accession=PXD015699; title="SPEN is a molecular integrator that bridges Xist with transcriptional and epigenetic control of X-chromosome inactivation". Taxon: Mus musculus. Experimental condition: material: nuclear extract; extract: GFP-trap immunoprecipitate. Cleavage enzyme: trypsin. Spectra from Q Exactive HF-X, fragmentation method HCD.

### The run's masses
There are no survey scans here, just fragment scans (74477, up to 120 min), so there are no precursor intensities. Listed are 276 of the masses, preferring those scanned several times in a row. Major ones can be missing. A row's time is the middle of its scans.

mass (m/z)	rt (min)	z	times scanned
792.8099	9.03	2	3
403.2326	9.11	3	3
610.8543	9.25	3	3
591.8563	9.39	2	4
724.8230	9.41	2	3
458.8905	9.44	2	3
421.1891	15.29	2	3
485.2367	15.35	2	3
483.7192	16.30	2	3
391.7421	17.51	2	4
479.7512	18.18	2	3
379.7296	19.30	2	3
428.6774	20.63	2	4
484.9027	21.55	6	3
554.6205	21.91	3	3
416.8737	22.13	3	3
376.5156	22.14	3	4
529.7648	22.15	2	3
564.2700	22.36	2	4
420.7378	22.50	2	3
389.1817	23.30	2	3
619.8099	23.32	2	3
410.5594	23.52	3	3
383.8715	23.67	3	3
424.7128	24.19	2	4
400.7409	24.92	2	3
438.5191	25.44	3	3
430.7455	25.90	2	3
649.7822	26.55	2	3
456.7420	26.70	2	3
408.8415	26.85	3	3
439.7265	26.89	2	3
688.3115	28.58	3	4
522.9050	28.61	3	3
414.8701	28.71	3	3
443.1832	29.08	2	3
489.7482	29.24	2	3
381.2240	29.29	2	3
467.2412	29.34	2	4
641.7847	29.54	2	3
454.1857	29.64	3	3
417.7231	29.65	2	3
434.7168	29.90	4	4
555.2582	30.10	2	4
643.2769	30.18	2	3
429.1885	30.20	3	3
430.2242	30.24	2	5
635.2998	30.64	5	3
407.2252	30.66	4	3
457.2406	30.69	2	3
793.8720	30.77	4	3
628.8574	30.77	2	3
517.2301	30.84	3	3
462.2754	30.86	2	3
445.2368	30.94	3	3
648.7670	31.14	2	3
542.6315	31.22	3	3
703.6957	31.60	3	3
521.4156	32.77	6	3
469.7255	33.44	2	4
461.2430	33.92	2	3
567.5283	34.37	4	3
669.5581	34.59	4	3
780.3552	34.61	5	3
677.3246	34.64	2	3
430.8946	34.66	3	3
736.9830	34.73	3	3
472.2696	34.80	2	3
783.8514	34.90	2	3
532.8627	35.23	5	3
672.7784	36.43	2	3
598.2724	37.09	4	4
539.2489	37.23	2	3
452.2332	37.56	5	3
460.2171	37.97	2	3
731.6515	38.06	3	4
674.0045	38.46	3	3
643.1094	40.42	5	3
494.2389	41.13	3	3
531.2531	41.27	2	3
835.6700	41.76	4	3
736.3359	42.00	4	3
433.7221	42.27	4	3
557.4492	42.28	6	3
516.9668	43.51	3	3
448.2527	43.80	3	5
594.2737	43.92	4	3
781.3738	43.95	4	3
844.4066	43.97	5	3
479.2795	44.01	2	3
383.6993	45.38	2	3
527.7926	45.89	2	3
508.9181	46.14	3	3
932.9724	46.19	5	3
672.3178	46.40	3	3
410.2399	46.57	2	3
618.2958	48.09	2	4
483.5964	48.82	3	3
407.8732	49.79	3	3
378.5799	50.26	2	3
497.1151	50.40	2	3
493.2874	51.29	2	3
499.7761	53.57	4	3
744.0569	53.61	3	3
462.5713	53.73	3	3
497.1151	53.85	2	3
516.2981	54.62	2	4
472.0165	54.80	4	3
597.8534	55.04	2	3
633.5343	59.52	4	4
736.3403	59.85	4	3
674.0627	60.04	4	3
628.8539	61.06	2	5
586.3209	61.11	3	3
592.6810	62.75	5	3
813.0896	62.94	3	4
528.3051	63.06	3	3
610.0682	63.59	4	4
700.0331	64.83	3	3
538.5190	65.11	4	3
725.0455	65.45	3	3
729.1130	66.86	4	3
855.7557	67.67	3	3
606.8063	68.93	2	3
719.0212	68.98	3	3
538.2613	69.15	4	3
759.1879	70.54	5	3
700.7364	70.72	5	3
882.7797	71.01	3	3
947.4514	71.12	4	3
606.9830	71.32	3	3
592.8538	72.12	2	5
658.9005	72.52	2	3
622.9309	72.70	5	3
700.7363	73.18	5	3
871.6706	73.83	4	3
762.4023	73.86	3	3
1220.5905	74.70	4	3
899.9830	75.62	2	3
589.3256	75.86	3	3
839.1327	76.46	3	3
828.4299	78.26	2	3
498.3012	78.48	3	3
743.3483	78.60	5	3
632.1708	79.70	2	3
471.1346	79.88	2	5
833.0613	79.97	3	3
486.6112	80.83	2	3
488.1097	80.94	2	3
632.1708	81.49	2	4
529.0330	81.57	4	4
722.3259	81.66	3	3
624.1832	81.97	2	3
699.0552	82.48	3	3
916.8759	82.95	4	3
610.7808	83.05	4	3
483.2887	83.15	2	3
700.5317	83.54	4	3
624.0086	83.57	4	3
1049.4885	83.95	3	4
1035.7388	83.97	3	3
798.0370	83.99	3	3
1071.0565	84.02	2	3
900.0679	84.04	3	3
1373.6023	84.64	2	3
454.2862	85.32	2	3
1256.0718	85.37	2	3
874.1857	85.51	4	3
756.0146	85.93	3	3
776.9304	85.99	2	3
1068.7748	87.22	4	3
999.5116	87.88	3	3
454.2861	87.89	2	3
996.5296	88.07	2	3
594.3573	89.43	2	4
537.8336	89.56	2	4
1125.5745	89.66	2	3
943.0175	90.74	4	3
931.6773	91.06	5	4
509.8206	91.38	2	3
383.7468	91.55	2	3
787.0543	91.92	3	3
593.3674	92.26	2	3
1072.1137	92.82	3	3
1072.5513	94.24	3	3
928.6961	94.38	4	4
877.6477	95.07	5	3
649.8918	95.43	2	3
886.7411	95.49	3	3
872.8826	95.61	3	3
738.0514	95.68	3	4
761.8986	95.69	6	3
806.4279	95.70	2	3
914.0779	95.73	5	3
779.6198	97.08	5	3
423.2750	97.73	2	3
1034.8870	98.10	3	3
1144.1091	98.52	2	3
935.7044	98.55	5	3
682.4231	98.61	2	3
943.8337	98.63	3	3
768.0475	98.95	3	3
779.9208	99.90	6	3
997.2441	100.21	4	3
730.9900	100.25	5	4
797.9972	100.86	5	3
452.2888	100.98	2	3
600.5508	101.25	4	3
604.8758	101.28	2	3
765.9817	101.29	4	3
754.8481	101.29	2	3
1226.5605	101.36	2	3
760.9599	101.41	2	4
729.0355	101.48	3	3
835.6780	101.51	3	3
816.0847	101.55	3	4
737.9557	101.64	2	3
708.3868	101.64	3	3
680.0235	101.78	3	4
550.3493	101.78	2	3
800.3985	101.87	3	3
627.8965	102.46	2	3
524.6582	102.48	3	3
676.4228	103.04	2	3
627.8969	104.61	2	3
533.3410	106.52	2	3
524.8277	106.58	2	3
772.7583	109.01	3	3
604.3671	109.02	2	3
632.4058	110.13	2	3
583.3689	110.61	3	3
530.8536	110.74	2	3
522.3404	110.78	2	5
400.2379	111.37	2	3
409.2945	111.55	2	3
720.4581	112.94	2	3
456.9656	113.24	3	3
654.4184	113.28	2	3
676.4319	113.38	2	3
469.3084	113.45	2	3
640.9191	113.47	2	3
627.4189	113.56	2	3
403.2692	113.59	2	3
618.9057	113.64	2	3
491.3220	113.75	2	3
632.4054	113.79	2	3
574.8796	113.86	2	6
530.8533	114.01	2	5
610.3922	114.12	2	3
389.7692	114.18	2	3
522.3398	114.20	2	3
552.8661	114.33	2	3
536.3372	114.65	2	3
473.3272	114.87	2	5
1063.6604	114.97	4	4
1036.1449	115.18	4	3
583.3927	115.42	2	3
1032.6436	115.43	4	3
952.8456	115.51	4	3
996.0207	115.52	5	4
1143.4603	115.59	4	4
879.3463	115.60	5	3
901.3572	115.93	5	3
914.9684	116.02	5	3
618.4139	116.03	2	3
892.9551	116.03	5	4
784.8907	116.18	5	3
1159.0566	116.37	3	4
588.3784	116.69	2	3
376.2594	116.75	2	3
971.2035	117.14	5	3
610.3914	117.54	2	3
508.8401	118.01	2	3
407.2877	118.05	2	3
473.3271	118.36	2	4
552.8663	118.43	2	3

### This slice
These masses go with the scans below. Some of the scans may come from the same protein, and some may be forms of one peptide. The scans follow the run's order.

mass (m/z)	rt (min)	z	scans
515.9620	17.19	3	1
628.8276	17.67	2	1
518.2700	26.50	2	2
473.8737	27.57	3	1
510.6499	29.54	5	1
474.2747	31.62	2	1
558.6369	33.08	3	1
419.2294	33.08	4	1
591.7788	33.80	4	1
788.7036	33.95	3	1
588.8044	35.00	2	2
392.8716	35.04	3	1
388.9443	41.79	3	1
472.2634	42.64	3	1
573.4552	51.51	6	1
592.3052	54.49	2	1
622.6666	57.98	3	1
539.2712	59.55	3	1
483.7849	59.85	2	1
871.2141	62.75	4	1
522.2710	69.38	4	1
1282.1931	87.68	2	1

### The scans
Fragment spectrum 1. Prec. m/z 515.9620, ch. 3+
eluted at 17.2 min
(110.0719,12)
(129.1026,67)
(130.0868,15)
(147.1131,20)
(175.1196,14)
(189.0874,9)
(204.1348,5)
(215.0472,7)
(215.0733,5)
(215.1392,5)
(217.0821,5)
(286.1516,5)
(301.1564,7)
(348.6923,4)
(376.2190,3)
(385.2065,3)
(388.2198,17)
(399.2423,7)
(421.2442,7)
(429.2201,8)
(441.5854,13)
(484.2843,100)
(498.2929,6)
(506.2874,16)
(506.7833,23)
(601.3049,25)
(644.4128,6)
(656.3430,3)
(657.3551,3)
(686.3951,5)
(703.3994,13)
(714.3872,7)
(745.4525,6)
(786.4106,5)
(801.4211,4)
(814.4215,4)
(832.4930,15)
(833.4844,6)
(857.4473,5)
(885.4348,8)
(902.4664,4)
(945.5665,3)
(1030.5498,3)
Peak labels: 147.1131 [y1], 204.1348 [y2], 388.2198 [y4], 644.4128 [y6], 745.4525 [y7], 832.4930 [y8], 945.5665 [y9], 429.2201 [b4], 601.3049 [b6], 301.1564 [b6++], 714.3872 [b7], 801.4211 [b8], 902.4664 [b9], 1030.5498 [b10], 129.1026 [y1-H2O], 130.0868 [y1-NH3], 348.6923 [b7-H2O++], 885.4348 [b9-NH3], 506.7833 [b10-H2O++], 686.3951 [a7]
Interpretation: RSNAATLSTKKPSGK [99%]
Protein: PHD finger protein 3 (Phf3, B2RQG2)

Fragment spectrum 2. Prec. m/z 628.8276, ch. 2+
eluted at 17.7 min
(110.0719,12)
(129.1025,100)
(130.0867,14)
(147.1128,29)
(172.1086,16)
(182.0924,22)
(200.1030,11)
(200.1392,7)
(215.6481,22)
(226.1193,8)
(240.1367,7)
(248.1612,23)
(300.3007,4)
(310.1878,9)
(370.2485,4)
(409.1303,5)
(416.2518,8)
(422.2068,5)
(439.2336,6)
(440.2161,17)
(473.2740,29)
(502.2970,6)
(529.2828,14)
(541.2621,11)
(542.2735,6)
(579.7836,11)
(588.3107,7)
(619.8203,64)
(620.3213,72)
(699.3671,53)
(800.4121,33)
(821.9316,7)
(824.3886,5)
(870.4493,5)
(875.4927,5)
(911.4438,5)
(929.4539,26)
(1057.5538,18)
Peak labels: 147.1128 [y1], 248.1612 [y2], 416.2518 [y4], 473.2740 [y5], 699.3671 [y7], 800.4121 [y8], 929.4539 [y9], 1057.5538 [y10], 529.2828 [y10++], 200.1030 [b2], 129.1025 [y1-H2O], 130.0867 [y1-NH3], 911.4438 [y9-H2O], 182.0924 [b2-H2O], 310.1878 [b3-H2O], 439.2336 [b4-H2O], 440.2161 [b4-NH3], 541.2621 [b5-NH3], 824.3886 [b8-NH3], 172.1086 [a2], 619.8203 [precursor-H2O++], 620.3213 [precursor-NH3++], 200.1392 [int AK], 226.1193 [int GPA]
Interpretation: QAKETPEGPATK [99%]
Protein: Mitochondrial antiviral-signaling protein (Mavs, Q8VCF0)

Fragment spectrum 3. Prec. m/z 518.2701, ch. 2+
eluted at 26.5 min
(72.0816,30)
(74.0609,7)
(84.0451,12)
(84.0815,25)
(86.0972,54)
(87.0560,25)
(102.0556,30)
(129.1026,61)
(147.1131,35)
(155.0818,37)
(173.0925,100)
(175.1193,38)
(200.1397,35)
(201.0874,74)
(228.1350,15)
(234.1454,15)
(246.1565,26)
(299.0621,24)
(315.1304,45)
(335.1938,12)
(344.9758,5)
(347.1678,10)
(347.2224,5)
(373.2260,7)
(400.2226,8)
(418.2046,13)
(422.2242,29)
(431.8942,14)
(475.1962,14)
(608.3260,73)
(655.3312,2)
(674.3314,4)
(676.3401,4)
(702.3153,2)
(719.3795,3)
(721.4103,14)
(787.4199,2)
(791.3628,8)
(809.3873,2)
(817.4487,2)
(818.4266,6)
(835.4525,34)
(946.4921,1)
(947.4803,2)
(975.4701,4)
Peak labels: 147.1131 [y1], 234.1454 [y2], 335.1938 [y3], 422.2242 [y4], 608.3260 [y6], 721.4103 [y7], 835.4525 [y8], 201.0874 [b2], 315.1304 [b3], 129.1026 [y1-H2O], 817.4487 [y8-H2O], 818.4266 [y8-NH3], 946.4921 [y9-H2O], 173.0925 [a2], 200.1397 [int NI-CO], 228.1350 [int NI], 72.0816 [imm V], 74.0609 [imm T], 84.0451 [imm E-H2O], 84.0815 [imm K-NH3], 86.0972 [imm L/I], 87.0560 [imm N], 102.0556 [imm E]
Interpretation: AENISVSTSK [99%]
Protein: PHD finger protein 3 (Phf3, B2RQG2)

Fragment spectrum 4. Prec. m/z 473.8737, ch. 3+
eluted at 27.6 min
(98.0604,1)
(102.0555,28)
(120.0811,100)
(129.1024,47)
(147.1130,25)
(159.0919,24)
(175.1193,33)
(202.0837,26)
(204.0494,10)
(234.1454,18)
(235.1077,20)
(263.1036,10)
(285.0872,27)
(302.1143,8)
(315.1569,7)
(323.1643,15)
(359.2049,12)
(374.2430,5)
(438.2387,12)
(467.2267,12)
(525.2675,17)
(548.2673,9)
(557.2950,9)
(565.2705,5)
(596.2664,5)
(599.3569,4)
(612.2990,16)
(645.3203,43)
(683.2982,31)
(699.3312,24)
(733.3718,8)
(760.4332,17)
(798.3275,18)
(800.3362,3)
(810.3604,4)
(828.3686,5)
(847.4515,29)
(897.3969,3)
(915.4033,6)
Peak labels: 147.1130 [y1], 234.1454 [y2], 438.2387 [y4], 525.2675 [y5], 612.2990 [y6], 699.3312 [y7], 828.3686 [y8], 915.4033 [y9], 129.1024 [y1-H2O], 810.3604 [y8-H2O], 897.3969 [y9-H2O], 202.0837 [int SGG], 102.0555 [imm E], 120.0811 [imm F]
Interpretation: ATSGGMSESSSGFSK [99%]
Protein: Serine/threonine-protein kinase Chk1 (Chek1, O35280)

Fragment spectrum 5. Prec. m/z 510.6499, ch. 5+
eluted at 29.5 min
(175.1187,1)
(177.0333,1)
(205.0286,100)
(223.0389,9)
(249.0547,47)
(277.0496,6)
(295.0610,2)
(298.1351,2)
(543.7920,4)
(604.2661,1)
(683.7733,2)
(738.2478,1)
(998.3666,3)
Peak labels: 543.7920 [y9++], 604.2661 [b10++]
Interpretation: HSDPWGRQDQQQPDRPFNRGK [60%]
Protein: PHD finger protein 3 (Phf3, B2RQG2), if the peptide is right

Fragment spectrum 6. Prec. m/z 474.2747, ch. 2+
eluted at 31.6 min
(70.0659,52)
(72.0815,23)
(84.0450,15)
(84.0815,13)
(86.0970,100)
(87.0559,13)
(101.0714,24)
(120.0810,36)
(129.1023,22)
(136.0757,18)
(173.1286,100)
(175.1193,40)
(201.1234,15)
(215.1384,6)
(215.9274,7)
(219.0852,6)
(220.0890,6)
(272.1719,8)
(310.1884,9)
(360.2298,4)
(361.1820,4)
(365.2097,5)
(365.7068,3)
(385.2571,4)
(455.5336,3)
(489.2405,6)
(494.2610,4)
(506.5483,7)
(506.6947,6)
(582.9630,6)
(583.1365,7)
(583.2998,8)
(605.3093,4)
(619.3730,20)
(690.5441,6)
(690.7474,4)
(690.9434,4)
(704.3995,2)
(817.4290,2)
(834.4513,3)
Peak labels: 175.1193 [y1], 272.1719 [y2], 385.2571 [y3], 619.3730 [y5], 310.1884 [y5++], 834.4513 [y7], 201.1234 [b2], 365.7068 [y6-NH3++], 817.4290 [y7-NH3], 173.1286 [a2], 70.0659 [imm P], 84.0450 [imm Q-NH3], 86.0970 [imm L/I], 101.0714 [imm Q]
Interpretation: LSQPHLPR [99%]
Protein: PHD finger protein 3 (Phf3, B2RQG2)

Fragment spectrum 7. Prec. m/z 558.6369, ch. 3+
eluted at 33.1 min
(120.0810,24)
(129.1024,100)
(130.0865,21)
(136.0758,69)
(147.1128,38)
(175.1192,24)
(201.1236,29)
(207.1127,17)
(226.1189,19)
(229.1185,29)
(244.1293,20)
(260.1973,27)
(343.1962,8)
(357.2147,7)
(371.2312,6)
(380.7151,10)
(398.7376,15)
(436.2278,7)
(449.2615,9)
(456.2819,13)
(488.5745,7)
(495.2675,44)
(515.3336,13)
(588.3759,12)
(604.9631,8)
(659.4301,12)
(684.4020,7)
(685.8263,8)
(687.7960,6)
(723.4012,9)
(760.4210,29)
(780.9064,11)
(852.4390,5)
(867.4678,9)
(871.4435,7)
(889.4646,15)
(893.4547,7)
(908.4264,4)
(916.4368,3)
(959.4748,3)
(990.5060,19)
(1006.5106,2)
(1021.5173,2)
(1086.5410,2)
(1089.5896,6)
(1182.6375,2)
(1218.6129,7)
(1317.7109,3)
Peak labels: 147.1128 [y1], 260.1973 [y2], 588.3759 [y5], 760.4210 [y7], 380.7151 [y7++], 889.4646 [y8], 990.5060 [y9], 1089.5896 [y10], 1218.6129 [y11], 1317.7109 [y12], 723.4012 [y13++], 780.9064 [y14++], 229.1185 [b2], 357.2147 [b3], 456.2819 [b4], 684.4020 [b6], 1086.5410 [b10], 129.1024 [y1-H2O], 130.0865 [y1-NH3], 371.2312 [y3-H2O], 343.1962 [y6-H2O++], 871.4435 [y8-H2O], 436.2278 [y8-H2O++], 201.1236 [a2], 244.1293 [int DK]
Interpretation: IDKVEVTEGDAKEIK [99%]
Protein: PHD finger protein 3 (Phf3, B2RQG2)

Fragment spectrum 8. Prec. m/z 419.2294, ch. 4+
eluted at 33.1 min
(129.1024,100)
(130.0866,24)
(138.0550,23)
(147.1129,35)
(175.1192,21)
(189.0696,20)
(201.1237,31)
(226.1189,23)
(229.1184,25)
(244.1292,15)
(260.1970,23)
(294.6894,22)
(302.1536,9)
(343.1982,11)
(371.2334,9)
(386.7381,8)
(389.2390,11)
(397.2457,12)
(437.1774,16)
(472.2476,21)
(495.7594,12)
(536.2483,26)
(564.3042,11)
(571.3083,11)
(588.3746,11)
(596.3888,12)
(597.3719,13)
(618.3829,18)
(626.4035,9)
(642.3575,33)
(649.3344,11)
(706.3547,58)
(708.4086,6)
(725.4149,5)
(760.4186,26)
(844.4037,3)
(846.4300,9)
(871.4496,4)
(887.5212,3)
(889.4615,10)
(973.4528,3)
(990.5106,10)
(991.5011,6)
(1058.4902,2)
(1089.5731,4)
The same neutral mass as scan 7, at another charge and at about the same time. Shared peaks include scan 7's b2, y1, y2, y5, y7, y8, y9 and y10.
Peak labels: 147.1129 [y1], 260.1970 [y2], 389.2390 [y3], 588.3746 [y5], 294.6894 [y5++], 760.4186 [y7], 889.4615 [y8], 990.5106 [y9], 495.7594 [y9++], 1089.5731 [y10], 229.1184 [b2], 129.1024 [y1-H2O], 130.0866 [y1-NH3], 371.2334 [y3-H2O], 343.1982 [y6-H2O++], 871.4496 [y8-H2O], 201.1237 [a2]
Interpretation: IDKVEVTEGDAKEIK [99%]
Protein: PHD finger protein 3 (Phf3, B2RQG2)

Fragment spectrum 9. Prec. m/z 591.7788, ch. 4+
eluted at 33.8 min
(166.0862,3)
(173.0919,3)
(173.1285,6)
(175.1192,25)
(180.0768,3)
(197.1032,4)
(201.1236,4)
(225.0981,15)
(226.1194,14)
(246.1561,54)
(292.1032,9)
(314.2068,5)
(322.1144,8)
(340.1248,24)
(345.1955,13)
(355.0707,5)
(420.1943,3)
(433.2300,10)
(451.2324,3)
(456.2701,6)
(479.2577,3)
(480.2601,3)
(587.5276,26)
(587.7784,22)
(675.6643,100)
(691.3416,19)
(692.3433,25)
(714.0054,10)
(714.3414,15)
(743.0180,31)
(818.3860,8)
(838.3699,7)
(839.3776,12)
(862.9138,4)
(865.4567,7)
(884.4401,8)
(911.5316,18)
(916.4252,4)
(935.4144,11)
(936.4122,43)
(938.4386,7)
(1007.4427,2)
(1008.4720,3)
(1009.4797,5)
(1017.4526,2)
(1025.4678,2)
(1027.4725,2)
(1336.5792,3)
Peak labels: 175.1192 [y1], 345.1955 [y5++], 451.2324 [y7++], 675.6643 [y16+++], 714.0054 [y17+++], 743.0180 [y18+++], 225.0981 [b2], 340.1248 [b3], 838.3699 [b14++], 884.4401 [y7-NH3], 862.9138 [y14-NH3++], 322.1144 [b3-H2O], 197.1032 [a2], 587.5276 [precursor-NH3++++], 226.1194 [int QP], 587.7784 [precursor-NH3++++ 13C], 714.3414 [y17+++ 13C]
Interpretation: HSDPWGRQDQQQPDRPFNR [90%]
Protein: PHD finger protein 3 (Phf3, B2RQG2)

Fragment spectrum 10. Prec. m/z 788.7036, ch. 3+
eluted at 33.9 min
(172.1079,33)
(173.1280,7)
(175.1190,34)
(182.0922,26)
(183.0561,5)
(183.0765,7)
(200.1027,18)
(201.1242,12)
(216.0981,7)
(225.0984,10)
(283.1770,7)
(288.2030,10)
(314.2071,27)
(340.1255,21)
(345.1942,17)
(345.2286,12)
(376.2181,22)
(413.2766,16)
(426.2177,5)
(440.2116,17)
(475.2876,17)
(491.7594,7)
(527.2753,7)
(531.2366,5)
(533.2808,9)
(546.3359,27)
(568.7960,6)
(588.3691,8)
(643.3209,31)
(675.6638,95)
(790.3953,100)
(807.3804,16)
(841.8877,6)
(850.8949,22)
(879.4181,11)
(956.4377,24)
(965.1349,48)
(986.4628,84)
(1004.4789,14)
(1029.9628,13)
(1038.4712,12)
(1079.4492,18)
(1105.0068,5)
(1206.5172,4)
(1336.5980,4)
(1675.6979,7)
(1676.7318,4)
Same neutral mass as scan 9, in a different charge state and at about the same time. Recurring here: scan 9's b2, b3, y1, y5++ and y16+++.
Peak labels: 175.1190 [y1], 533.2808 [y4], 345.1942 [y5++], 643.3209 [y10++], 675.6638 [y16+++], 225.0984 [b2], 340.1255 [b3], 1079.4492 [b9], 1675.6979 [b14], 1038.4712 [b17++], 1004.4789 [y16-NH3++], 1105.0068 [y18-H2O++], 531.2366 [b9-H2O++], 956.4377 [b16-NH3++], 1029.9628 [b17-NH3++]
Interpretation: HSDPWGRQDQQQPDRPFNR [90%]
Protein: PHD finger protein 3 (Phf3, B2RQG2)

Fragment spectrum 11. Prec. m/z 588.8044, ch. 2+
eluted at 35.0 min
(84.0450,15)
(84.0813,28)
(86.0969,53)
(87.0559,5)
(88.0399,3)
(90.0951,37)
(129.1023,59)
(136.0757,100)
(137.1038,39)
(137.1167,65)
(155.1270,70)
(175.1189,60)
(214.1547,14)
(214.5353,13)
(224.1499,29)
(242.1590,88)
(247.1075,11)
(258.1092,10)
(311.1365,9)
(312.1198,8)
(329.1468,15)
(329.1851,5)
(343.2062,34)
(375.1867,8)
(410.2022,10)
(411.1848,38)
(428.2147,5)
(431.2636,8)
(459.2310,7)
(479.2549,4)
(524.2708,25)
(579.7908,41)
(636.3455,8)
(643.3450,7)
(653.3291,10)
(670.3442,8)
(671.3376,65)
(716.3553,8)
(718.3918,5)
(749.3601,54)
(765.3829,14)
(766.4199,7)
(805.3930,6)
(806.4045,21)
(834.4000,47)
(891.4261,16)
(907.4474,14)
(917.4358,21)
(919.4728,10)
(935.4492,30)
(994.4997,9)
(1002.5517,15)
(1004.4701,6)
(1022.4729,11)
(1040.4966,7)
Peak labels: 155.1270 [y1], 242.1590 [y2], 343.2062 [y3], 766.4199 [y6], 411.1848 [b3], 524.2708 [b4], 671.3376 [b5], 834.4000 [b6], 935.4492 [b7], 1022.4729 [b8], 137.1167 [y1-H2O], 224.1499 [y2-H2O], 917.4358 [b7-H2O], 1004.4701 [b8-H2O], 643.3450 [a5], 806.4045 [a6], 907.4474 [a7], 311.1365 [int FY], 84.0450 [imm E-H2O], 86.0969 [imm L/I], 88.0399 [imm D], 136.0757 [imm Y]
Interpretation: R[+10.0083]EDIFYTSK[+8.0142] [99%]
Protein: 3-alpha-hydroxysteroid dehydrogenase type 1 (Akr1c14, Q91WT7) (or a close relative)

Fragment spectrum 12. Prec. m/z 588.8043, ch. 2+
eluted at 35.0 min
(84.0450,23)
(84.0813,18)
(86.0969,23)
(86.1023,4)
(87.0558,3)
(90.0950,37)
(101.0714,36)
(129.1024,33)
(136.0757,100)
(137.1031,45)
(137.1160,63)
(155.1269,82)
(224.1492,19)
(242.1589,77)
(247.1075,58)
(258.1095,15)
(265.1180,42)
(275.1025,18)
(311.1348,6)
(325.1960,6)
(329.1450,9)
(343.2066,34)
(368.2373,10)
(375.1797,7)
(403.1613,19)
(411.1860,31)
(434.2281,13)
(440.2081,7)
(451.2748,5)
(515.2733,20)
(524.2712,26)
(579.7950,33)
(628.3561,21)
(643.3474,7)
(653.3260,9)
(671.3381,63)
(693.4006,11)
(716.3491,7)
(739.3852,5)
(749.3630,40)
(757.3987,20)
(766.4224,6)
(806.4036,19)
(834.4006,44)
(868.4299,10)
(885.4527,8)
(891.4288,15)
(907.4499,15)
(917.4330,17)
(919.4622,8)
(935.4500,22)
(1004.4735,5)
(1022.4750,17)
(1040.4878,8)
The same precursor as scan 11 and at about the same time. The peaks in common include that scan's b5, b6, b7, b8, y1, y2, y3 and y6.
Peak labels: 155.1269 [y1], 242.1589 [y2], 343.2066 [y3], 766.4224 [y6], 411.1860 [b3], 524.2712 [b4], 671.3381 [b5], 834.4006 [b6], 935.4500 [b7], 1022.4750 [b8], 137.1160 [y1-H2O], 224.1492 [y2-H2O], 325.1960 [y3-H2O], 917.4330 [b7-H2O], 1004.4735 [b8-H2O], 643.3474 [a5], 806.4036 [a6], 907.4499 [a7], 579.7950 [precursor-H2O++], 247.1075 [int YT-H2O], 265.1180 [int YT], 84.0450 [imm E-H2O], 86.0969 [imm L/I], 136.0757 [imm Y]
Interpretation: R[+10.0083]EDIFYTSK[+8.0142] [99%]
Protein: 3-alpha-hydroxysteroid dehydrogenase type 1 (Akr1c14, Q91WT7) (or a close relative)

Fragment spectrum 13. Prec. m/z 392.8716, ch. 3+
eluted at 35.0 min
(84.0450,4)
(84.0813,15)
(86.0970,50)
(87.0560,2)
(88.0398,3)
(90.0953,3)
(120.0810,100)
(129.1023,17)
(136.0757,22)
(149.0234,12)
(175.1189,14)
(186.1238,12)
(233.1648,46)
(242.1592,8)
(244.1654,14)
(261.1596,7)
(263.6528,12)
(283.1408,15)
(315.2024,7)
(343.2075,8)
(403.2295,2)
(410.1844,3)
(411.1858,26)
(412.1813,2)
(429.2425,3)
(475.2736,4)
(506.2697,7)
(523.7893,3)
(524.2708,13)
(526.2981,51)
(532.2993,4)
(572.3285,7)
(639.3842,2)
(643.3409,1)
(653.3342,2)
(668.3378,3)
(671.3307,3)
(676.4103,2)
Same neutral mass as scan 12, in a different charge state and at about the same time. Shared peaks include scan 12's b3, b4, b5, y2 and y3.
Peak labels: 242.1592 [y2], 343.2075 [y3], 506.2697 [y4], 653.3342 [y5], 411.1858 [b3], 524.2708 [b4], 671.3307 [b5], 643.3409 [a5], 233.1648 [int IF-CO], 261.1596 [int IF], 84.0450 [imm E-H2O], 86.0970 [imm L/I], 88.0398 [imm D], 120.0810 [imm F], 136.0757 [imm Y]
Interpretation: R[+10.0083]EDIFYTSK[+8.0142] [98%]
Protein: 3-alpha-hydroxysteroid dehydrogenase type 1 (Akr1c14, Q91WT7) (or a close relative)

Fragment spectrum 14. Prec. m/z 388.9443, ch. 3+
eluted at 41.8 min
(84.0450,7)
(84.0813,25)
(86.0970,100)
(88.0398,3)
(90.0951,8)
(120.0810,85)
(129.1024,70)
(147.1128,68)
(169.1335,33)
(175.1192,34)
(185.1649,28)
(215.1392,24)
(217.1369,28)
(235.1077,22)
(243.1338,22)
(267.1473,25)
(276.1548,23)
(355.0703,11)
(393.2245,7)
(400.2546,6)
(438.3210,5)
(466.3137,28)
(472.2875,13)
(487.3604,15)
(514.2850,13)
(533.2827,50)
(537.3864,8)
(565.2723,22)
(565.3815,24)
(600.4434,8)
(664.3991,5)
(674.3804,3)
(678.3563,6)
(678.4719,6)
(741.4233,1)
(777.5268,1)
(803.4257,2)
Peak labels: 147.1128 [y1], 487.3604 [y4], 600.4434 [y5], 466.3137 [b4], 565.3815 [b5], 678.4719 [b6], 129.1024 [y1-H2O], 120.0810 [b2-NH3++], 438.3210 [a4], 537.3864 [a5], 84.0813 [imm K-NH3], 86.0970 [imm L/I]
Interpretation: VRPLVLVIKK [99%]
Protein: Poly(A) RNA polymerase GLD2 (Tent2, Q91YI6)

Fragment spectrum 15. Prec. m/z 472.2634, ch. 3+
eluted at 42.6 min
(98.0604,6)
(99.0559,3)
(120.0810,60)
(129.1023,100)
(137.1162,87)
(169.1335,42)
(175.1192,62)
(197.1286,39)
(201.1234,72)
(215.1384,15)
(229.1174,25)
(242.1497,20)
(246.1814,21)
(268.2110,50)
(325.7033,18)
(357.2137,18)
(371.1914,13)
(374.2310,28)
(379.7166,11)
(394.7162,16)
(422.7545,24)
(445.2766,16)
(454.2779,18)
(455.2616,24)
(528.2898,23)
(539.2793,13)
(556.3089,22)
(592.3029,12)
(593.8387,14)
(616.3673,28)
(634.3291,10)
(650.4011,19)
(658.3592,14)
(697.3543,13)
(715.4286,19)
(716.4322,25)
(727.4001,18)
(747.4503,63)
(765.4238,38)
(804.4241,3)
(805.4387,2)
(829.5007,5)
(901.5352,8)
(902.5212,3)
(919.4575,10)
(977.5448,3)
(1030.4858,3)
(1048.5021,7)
Peak labels: 268.2110 [y2], 765.4238 [y7], 901.5352 [y8], 593.8387 [y11++], 658.3592 [y12++], 229.1174 [b2], 804.4241 [b8], 919.4575 [b9], 137.1162 [y1-H2O], 201.1234 [a2]
Interpretation: VEGDLK[+8.0142]GPDIDIK[+8.0142] [99%]
Protein: AHNAK nucleoprotein (Ahnak, E9Q616)

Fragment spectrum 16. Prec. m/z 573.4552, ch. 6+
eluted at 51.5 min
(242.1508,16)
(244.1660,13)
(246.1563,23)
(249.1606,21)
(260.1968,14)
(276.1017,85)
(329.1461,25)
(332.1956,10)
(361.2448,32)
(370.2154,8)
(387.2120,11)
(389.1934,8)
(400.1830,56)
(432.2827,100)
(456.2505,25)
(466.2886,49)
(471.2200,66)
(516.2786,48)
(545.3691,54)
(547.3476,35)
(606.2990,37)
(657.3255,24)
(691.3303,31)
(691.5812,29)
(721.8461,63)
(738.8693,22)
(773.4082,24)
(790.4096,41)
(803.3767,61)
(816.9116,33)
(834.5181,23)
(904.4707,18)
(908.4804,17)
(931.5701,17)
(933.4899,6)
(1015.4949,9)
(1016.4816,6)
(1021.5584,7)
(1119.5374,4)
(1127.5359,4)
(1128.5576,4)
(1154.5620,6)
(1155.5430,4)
Peak labels: 332.1956 [y3], 516.2786 [y5], 1015.4949 [y9], 908.4804 [b8], 1021.5584 [b9], 1154.5620 [b21++]
Interpretation: ITHKGEIEIESDAPMKEQEAAIEIQEPSANK [60%]
Protein: PHD finger protein 3 (Phf3, B2RQG2), if the peptide is right

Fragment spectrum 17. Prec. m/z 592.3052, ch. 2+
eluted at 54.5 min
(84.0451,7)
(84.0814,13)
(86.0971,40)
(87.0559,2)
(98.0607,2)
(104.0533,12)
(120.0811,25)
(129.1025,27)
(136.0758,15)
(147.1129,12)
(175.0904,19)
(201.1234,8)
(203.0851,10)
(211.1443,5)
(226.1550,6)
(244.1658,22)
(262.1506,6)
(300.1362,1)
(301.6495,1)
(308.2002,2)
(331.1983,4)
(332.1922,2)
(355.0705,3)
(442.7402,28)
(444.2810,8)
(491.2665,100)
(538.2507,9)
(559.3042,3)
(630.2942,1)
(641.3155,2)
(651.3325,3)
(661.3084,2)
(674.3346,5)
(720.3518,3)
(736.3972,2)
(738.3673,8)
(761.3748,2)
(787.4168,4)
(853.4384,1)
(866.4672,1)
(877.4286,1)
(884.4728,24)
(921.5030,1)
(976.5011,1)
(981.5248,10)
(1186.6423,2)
Peak labels: 147.1129 [y1], 244.1658 [y2], 331.1983 [y3], 444.2810 [y4], 559.3042 [y5], 674.3346 [y6], 787.4168 [y7], 884.4728 [y8], 442.7402 [y8++], 981.5248 [y9], 491.2665 [y9++], 203.0851 [b2], 300.1362 [b3], 129.1025 [y1-H2O], 226.1550 [y2-H2O], 866.4672 [y8-H2O], 175.0904 [a2], 201.1234 [int LS], 211.1443 [int PI], 538.2507 [int PPIDD], 641.3155 [int PIDDLS], 651.3325 [int PPIDDL], 84.0814 [imm K-NH3], 86.0971 [imm L/I], 104.0533 [imm M]
Interpretation: MAPPIDDLSPK [99%]
Protein: PHD finger protein 3 (Phf3, B2RQG2)

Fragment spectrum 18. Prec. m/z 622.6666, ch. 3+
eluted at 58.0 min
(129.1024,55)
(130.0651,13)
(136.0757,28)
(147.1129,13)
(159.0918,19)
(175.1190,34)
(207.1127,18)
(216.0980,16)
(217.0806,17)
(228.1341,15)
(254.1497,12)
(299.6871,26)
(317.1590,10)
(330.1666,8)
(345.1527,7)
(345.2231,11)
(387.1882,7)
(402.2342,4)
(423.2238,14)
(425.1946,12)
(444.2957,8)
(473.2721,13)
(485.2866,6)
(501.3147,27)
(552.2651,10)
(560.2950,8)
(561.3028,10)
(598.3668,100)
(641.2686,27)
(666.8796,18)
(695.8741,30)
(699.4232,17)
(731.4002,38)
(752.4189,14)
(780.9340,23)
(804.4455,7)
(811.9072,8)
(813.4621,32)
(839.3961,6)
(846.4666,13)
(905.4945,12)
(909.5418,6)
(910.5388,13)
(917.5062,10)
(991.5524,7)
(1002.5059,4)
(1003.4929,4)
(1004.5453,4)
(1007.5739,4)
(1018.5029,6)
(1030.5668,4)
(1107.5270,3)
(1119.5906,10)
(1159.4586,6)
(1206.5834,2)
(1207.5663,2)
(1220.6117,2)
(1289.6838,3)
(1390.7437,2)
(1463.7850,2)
Peak labels: 147.1129 [y1], 804.4455 [y7], 905.4945 [y8], 1119.5906 [y10], 560.2950 [y10++], 1289.6838 [y12], 1390.7437 [y13], 695.8741 [y13++], 752.4189 [y14++], 216.0980 [b3], 129.1024 [y1-H2O], 345.1527 [b4-H2O]
Interpretation: AGSFITGIDVTSKEAIEK [90%]
Protein: Nuclear cap-binding protein subunit 3 (Ncbp3, Q8BZR9)
Probably co-isolated: KLLSKEPNPPIDEVINTPGVVAR, 4+, precursor 622.36. Ions: 175.1190 [y1], 345.2231 [y3], 444.2957 [y4], 501.3147 [y5], 598.3668 [y6], 813.4621 [y8], 910.5388 [b8]

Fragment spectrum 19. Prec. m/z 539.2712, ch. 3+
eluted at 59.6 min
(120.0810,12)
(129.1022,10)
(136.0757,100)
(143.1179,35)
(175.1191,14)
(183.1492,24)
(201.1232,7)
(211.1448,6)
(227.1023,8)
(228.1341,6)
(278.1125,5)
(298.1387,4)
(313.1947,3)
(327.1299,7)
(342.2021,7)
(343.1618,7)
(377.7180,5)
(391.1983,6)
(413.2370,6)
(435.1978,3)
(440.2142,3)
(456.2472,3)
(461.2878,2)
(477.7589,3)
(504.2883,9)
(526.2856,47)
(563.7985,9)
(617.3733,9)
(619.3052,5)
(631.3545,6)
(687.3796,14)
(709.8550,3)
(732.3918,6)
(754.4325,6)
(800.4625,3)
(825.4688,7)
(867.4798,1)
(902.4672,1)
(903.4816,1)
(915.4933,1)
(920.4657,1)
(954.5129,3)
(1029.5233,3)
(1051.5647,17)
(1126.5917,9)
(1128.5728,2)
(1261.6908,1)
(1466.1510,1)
Peak labels: 461.2878 [y3], 687.3796 [y5], 800.4625 [y6], 915.4933 [y7], 1029.5233 [y8], 1126.5917 [y9], 563.7985 [y9++], 228.1341 [b3], 129.1022 [y1-H2O], 143.1179 [a2]
Interpretation: GIGMMPNDIPEWKK [99%]
Protein: ATP-dependent RNA helicase DHX8 (Dhx8, A2A4P0)
Probably co-isolated: IIDINYYPIPEAHLSNKR, 4+, precursor 539.79. Ions: 175.1191 [y1], 342.2021 [b3], 504.2883 [y4], 617.3733 [y5], 732.3918 [b6], 754.4325 [y6], 825.4688 [y7], 954.5129 [y8], 1051.5647 [y9]

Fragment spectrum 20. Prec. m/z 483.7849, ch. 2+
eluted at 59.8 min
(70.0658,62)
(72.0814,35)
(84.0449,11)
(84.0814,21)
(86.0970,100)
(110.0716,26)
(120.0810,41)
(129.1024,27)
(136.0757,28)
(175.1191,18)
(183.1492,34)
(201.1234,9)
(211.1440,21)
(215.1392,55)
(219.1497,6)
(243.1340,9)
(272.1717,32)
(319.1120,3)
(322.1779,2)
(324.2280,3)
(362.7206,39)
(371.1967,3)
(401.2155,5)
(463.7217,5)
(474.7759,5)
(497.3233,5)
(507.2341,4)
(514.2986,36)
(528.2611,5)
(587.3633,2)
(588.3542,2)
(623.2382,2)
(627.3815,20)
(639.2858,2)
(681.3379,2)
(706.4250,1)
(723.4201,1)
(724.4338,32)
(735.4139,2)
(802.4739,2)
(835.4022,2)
Peak labels: 175.1191 [y1], 272.1717 [y2], 401.2155 [y3], 514.2986 [y4], 627.3815 [y5], 724.4338 [y6], 362.7206 [y6++], 243.1340 [b2], 706.4250 [y6-H2O], 322.1779 [b3-H2O], 215.1392 [a2], 474.7759 [precursor-H2O++], 183.1492 [int IP-CO], 211.1440 [int IP], 324.2280 [int IPL], 70.0658 [imm P], 84.0449 [imm E-H2O], 86.0970 [imm L/I]
Interpretation: EIPLLEPR [99%]
Protein: Poly(A) RNA polymerase GLD2 (Tent2, Q91YI6)

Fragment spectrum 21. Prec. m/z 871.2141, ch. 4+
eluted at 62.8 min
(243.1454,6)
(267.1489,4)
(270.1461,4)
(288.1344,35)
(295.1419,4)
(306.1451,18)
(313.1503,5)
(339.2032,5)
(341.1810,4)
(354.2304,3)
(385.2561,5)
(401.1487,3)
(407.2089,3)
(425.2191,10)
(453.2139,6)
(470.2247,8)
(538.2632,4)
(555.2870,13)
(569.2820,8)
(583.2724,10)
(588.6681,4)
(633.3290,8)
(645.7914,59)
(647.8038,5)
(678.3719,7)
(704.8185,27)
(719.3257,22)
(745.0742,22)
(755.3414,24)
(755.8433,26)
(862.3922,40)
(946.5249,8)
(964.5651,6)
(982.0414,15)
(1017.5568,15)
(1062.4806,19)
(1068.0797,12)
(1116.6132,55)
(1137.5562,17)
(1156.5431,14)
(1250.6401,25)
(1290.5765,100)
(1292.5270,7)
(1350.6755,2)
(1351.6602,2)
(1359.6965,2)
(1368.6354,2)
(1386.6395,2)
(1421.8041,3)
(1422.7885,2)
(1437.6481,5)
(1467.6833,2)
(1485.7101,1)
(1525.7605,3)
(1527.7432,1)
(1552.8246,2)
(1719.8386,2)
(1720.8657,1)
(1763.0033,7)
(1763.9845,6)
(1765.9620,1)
Peak labels: 385.2561 [y3], 354.2304 [y6++], 964.5651 [y8], 1421.8041 [y12], 1552.8246 [y13], 1763.0033 [y15], 946.5249 [y16++], 982.0414 [y17++], 1017.5568 [y18++], 1068.0797 [y19++], 1116.6132 [y20++], 243.1454 [b2], 555.2870 [b5], 1137.5562 [b10], 569.2820 [b10++], 1250.6401 [b11], 1719.8386 [b16], 1350.6755 [y24-NH3++], 538.2632 [b5-NH3], 270.1461 [int PTA], 295.1419 [int PSQ-H2O], 313.1503 [int PSQ], 339.2032 [int QPL], 341.1810 [int PTAA], 470.2247 [int PTAAE], 583.2724 [int PLQED]
Interpretation: NKPSQPLQEDLPTAAEPLMEVTKQEPPKPLR [90%]
Protein: PHD finger protein 3 (Phf3, B2RQG2)
Probably co-isolated: GTFFPMGDEGASSQVGR, 2+, precursor 871.89. Ions: 306.1451 [b3], 453.2139 [b4], 633.3290 [y6], 1062.4806 [y11], 1290.5765 [y13], 1437.6481 [y14]

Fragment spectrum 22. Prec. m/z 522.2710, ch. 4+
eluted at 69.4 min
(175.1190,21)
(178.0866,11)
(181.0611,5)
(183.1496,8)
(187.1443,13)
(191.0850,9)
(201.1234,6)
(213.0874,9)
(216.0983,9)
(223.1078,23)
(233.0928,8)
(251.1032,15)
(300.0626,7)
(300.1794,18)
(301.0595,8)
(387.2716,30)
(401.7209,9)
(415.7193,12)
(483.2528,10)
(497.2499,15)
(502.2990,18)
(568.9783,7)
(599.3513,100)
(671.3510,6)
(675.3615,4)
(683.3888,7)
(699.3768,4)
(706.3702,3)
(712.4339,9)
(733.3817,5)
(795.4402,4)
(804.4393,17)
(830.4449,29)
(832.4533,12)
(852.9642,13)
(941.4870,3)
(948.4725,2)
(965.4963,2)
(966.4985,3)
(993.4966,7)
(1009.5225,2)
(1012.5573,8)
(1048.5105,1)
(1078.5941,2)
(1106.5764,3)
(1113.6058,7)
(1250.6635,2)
Peak labels: 175.1190 [y1], 387.2716 [y3], 502.2990 [y4], 599.3513 [y5], 300.1794 [y5++], 712.4339 [y6], 1012.5573 [y8], 1113.6058 [y9], 1250.6635 [y10], 699.3768 [y11++], 804.4393 [y13++], 852.9642 [y14++], 568.9783 [y14+++], 251.1032 [b2], 795.4402 [y13-H2O++], 233.0928 [b2-H2O], 223.1078 [a2], 213.0874 [int PD], 733.3817 [int PLFHTH]
Interpretation: YSMPPLFHTHYIPDIVR [99%]
Protein: Poly(A) RNA polymerase GLD2 (Tent2, Q91YI6)

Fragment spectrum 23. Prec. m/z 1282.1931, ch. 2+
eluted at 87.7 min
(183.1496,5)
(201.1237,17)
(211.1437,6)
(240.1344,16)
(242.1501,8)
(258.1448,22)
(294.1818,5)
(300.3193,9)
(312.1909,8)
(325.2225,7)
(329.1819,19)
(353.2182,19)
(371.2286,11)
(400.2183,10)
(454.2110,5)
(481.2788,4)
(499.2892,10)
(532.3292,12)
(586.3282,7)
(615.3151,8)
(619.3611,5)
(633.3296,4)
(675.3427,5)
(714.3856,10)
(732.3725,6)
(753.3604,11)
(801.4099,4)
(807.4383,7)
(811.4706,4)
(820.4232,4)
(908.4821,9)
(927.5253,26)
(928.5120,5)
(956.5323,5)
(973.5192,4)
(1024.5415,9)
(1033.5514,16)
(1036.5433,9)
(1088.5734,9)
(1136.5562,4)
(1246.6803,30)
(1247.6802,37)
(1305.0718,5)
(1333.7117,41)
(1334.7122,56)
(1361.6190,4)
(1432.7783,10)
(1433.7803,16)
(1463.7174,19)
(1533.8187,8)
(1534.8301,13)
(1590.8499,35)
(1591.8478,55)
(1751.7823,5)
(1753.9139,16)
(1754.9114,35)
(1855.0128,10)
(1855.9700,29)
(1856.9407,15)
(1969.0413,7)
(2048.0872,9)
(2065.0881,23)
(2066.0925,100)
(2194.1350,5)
Peak labels: 532.3292 [y4], 619.3611 [y5], 807.4383 [y7], 908.4821 [y8], 1036.5433 [y9], 1246.6803 [y11], 1333.7117 [y12], 1432.7783 [y13], 1533.8187 [y14], 1590.8499 [y15], 1753.9139 [y16], 2065.0881 [y19], 258.1448 [b3], 371.2286 [b4], 499.2892 [b5], 2048.0872 [y19-NH3], 1024.5415 [y19-NH3++], 1088.5734 [y20-NH3++], 240.1344 [b3-H2O], 353.2182 [b4-H2O], 481.2788 [b5-H2O], 294.1818 [int PLT-H2O], 312.1909 [int PLT], 329.1819 [int SLQ], 1247.6802 [y11 13C], 1334.7122 [y12 13C], 1433.7803 [y13 13C], 1534.8301 [y14 13C], 1591.8478 [y15 13C]
Interpretation: AVSLQPLTYGTVSPIQTSTSPLFR [99%]
Protein: Poly(A) RNA polymerase GLD2 (Tent2, Q91YI6)

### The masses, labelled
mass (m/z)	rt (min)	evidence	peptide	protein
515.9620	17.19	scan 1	RSNAATLSTKKPSGK	Phf3
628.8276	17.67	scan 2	QAKETPEGPATK	Mavs
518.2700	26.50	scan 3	AENISVSTSK	Phf3
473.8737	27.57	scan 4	ATSGGMSESSSGFSK	Chek1
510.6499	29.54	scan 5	HSDPWGRQDQQQPDRPFNRGK (uncertain)	Phf3, if the peptide is right
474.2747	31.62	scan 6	LSQPHLPR	Phf3
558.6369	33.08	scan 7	IDKVEVTEGDAKEIK	Phf3
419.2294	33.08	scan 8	IDKVEVTEGDAKEIK	Phf3
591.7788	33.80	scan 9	HSDPWGRQDQQQPDRPFNR	Phf3
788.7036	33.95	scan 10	HSDPWGRQDQQQPDRPFNR	Phf3
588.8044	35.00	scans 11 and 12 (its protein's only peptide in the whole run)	R[+10.0083]EDIFYTSK[+8.0142]	Akr1c14 (or a close relative) (rests on one peptide)
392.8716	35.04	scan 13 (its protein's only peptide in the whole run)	R[+10.0083]EDIFYTSK[+8.0142]	Akr1c14 (or a close relative) (rests on one peptide)
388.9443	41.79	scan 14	VRPLVLVIKK	Tent2
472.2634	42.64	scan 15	VEGDLK[+8.0142]GPDIDIK[+8.0142]	Ahnak
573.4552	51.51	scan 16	ITHKGEIEIESDAPMKEQEAAIEIQEPSANK (uncertain)	Phf3, if the peptide is right
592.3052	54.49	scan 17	MAPPIDDLSPK	Phf3
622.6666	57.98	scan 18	AGSFITGIDVTSKEAIEK	Ncbp3
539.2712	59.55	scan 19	GIGMMPNDIPEWKK	Dhx8
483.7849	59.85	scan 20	EIPLLEPR	Tent2
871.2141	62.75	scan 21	NKPSQPLQEDLPTAAEPLMEVTKQEPPKPLR	Phf3
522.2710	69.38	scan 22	YSMPPLFHTHYIPDIVR	Tent2
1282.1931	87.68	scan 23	AVSLQPLTYGTVSPIQTSTSPLFR	Tent2

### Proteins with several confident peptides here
- Scans 1, 3, 6, 7, 8, 9, 10, 17 and 21: 7 peptides of PHD finger protein 3 (Phf3, B2RQG2). These scans cover residues 149-163, 838-845, 1104-1114, 1389-1419, 1488-1502, 1505-1514 and 1881-1899 of its 2025 residues. Scans 5 and 16 may belong here too.
- Scans 14, 20, 22 and 23: 4 peptides of Poly(A) RNA polymerase GLD2 (Tent2, Q91YI6). These scans cover residues 50-73, 115-131, 138-145 and 304-313 of its 484 residues.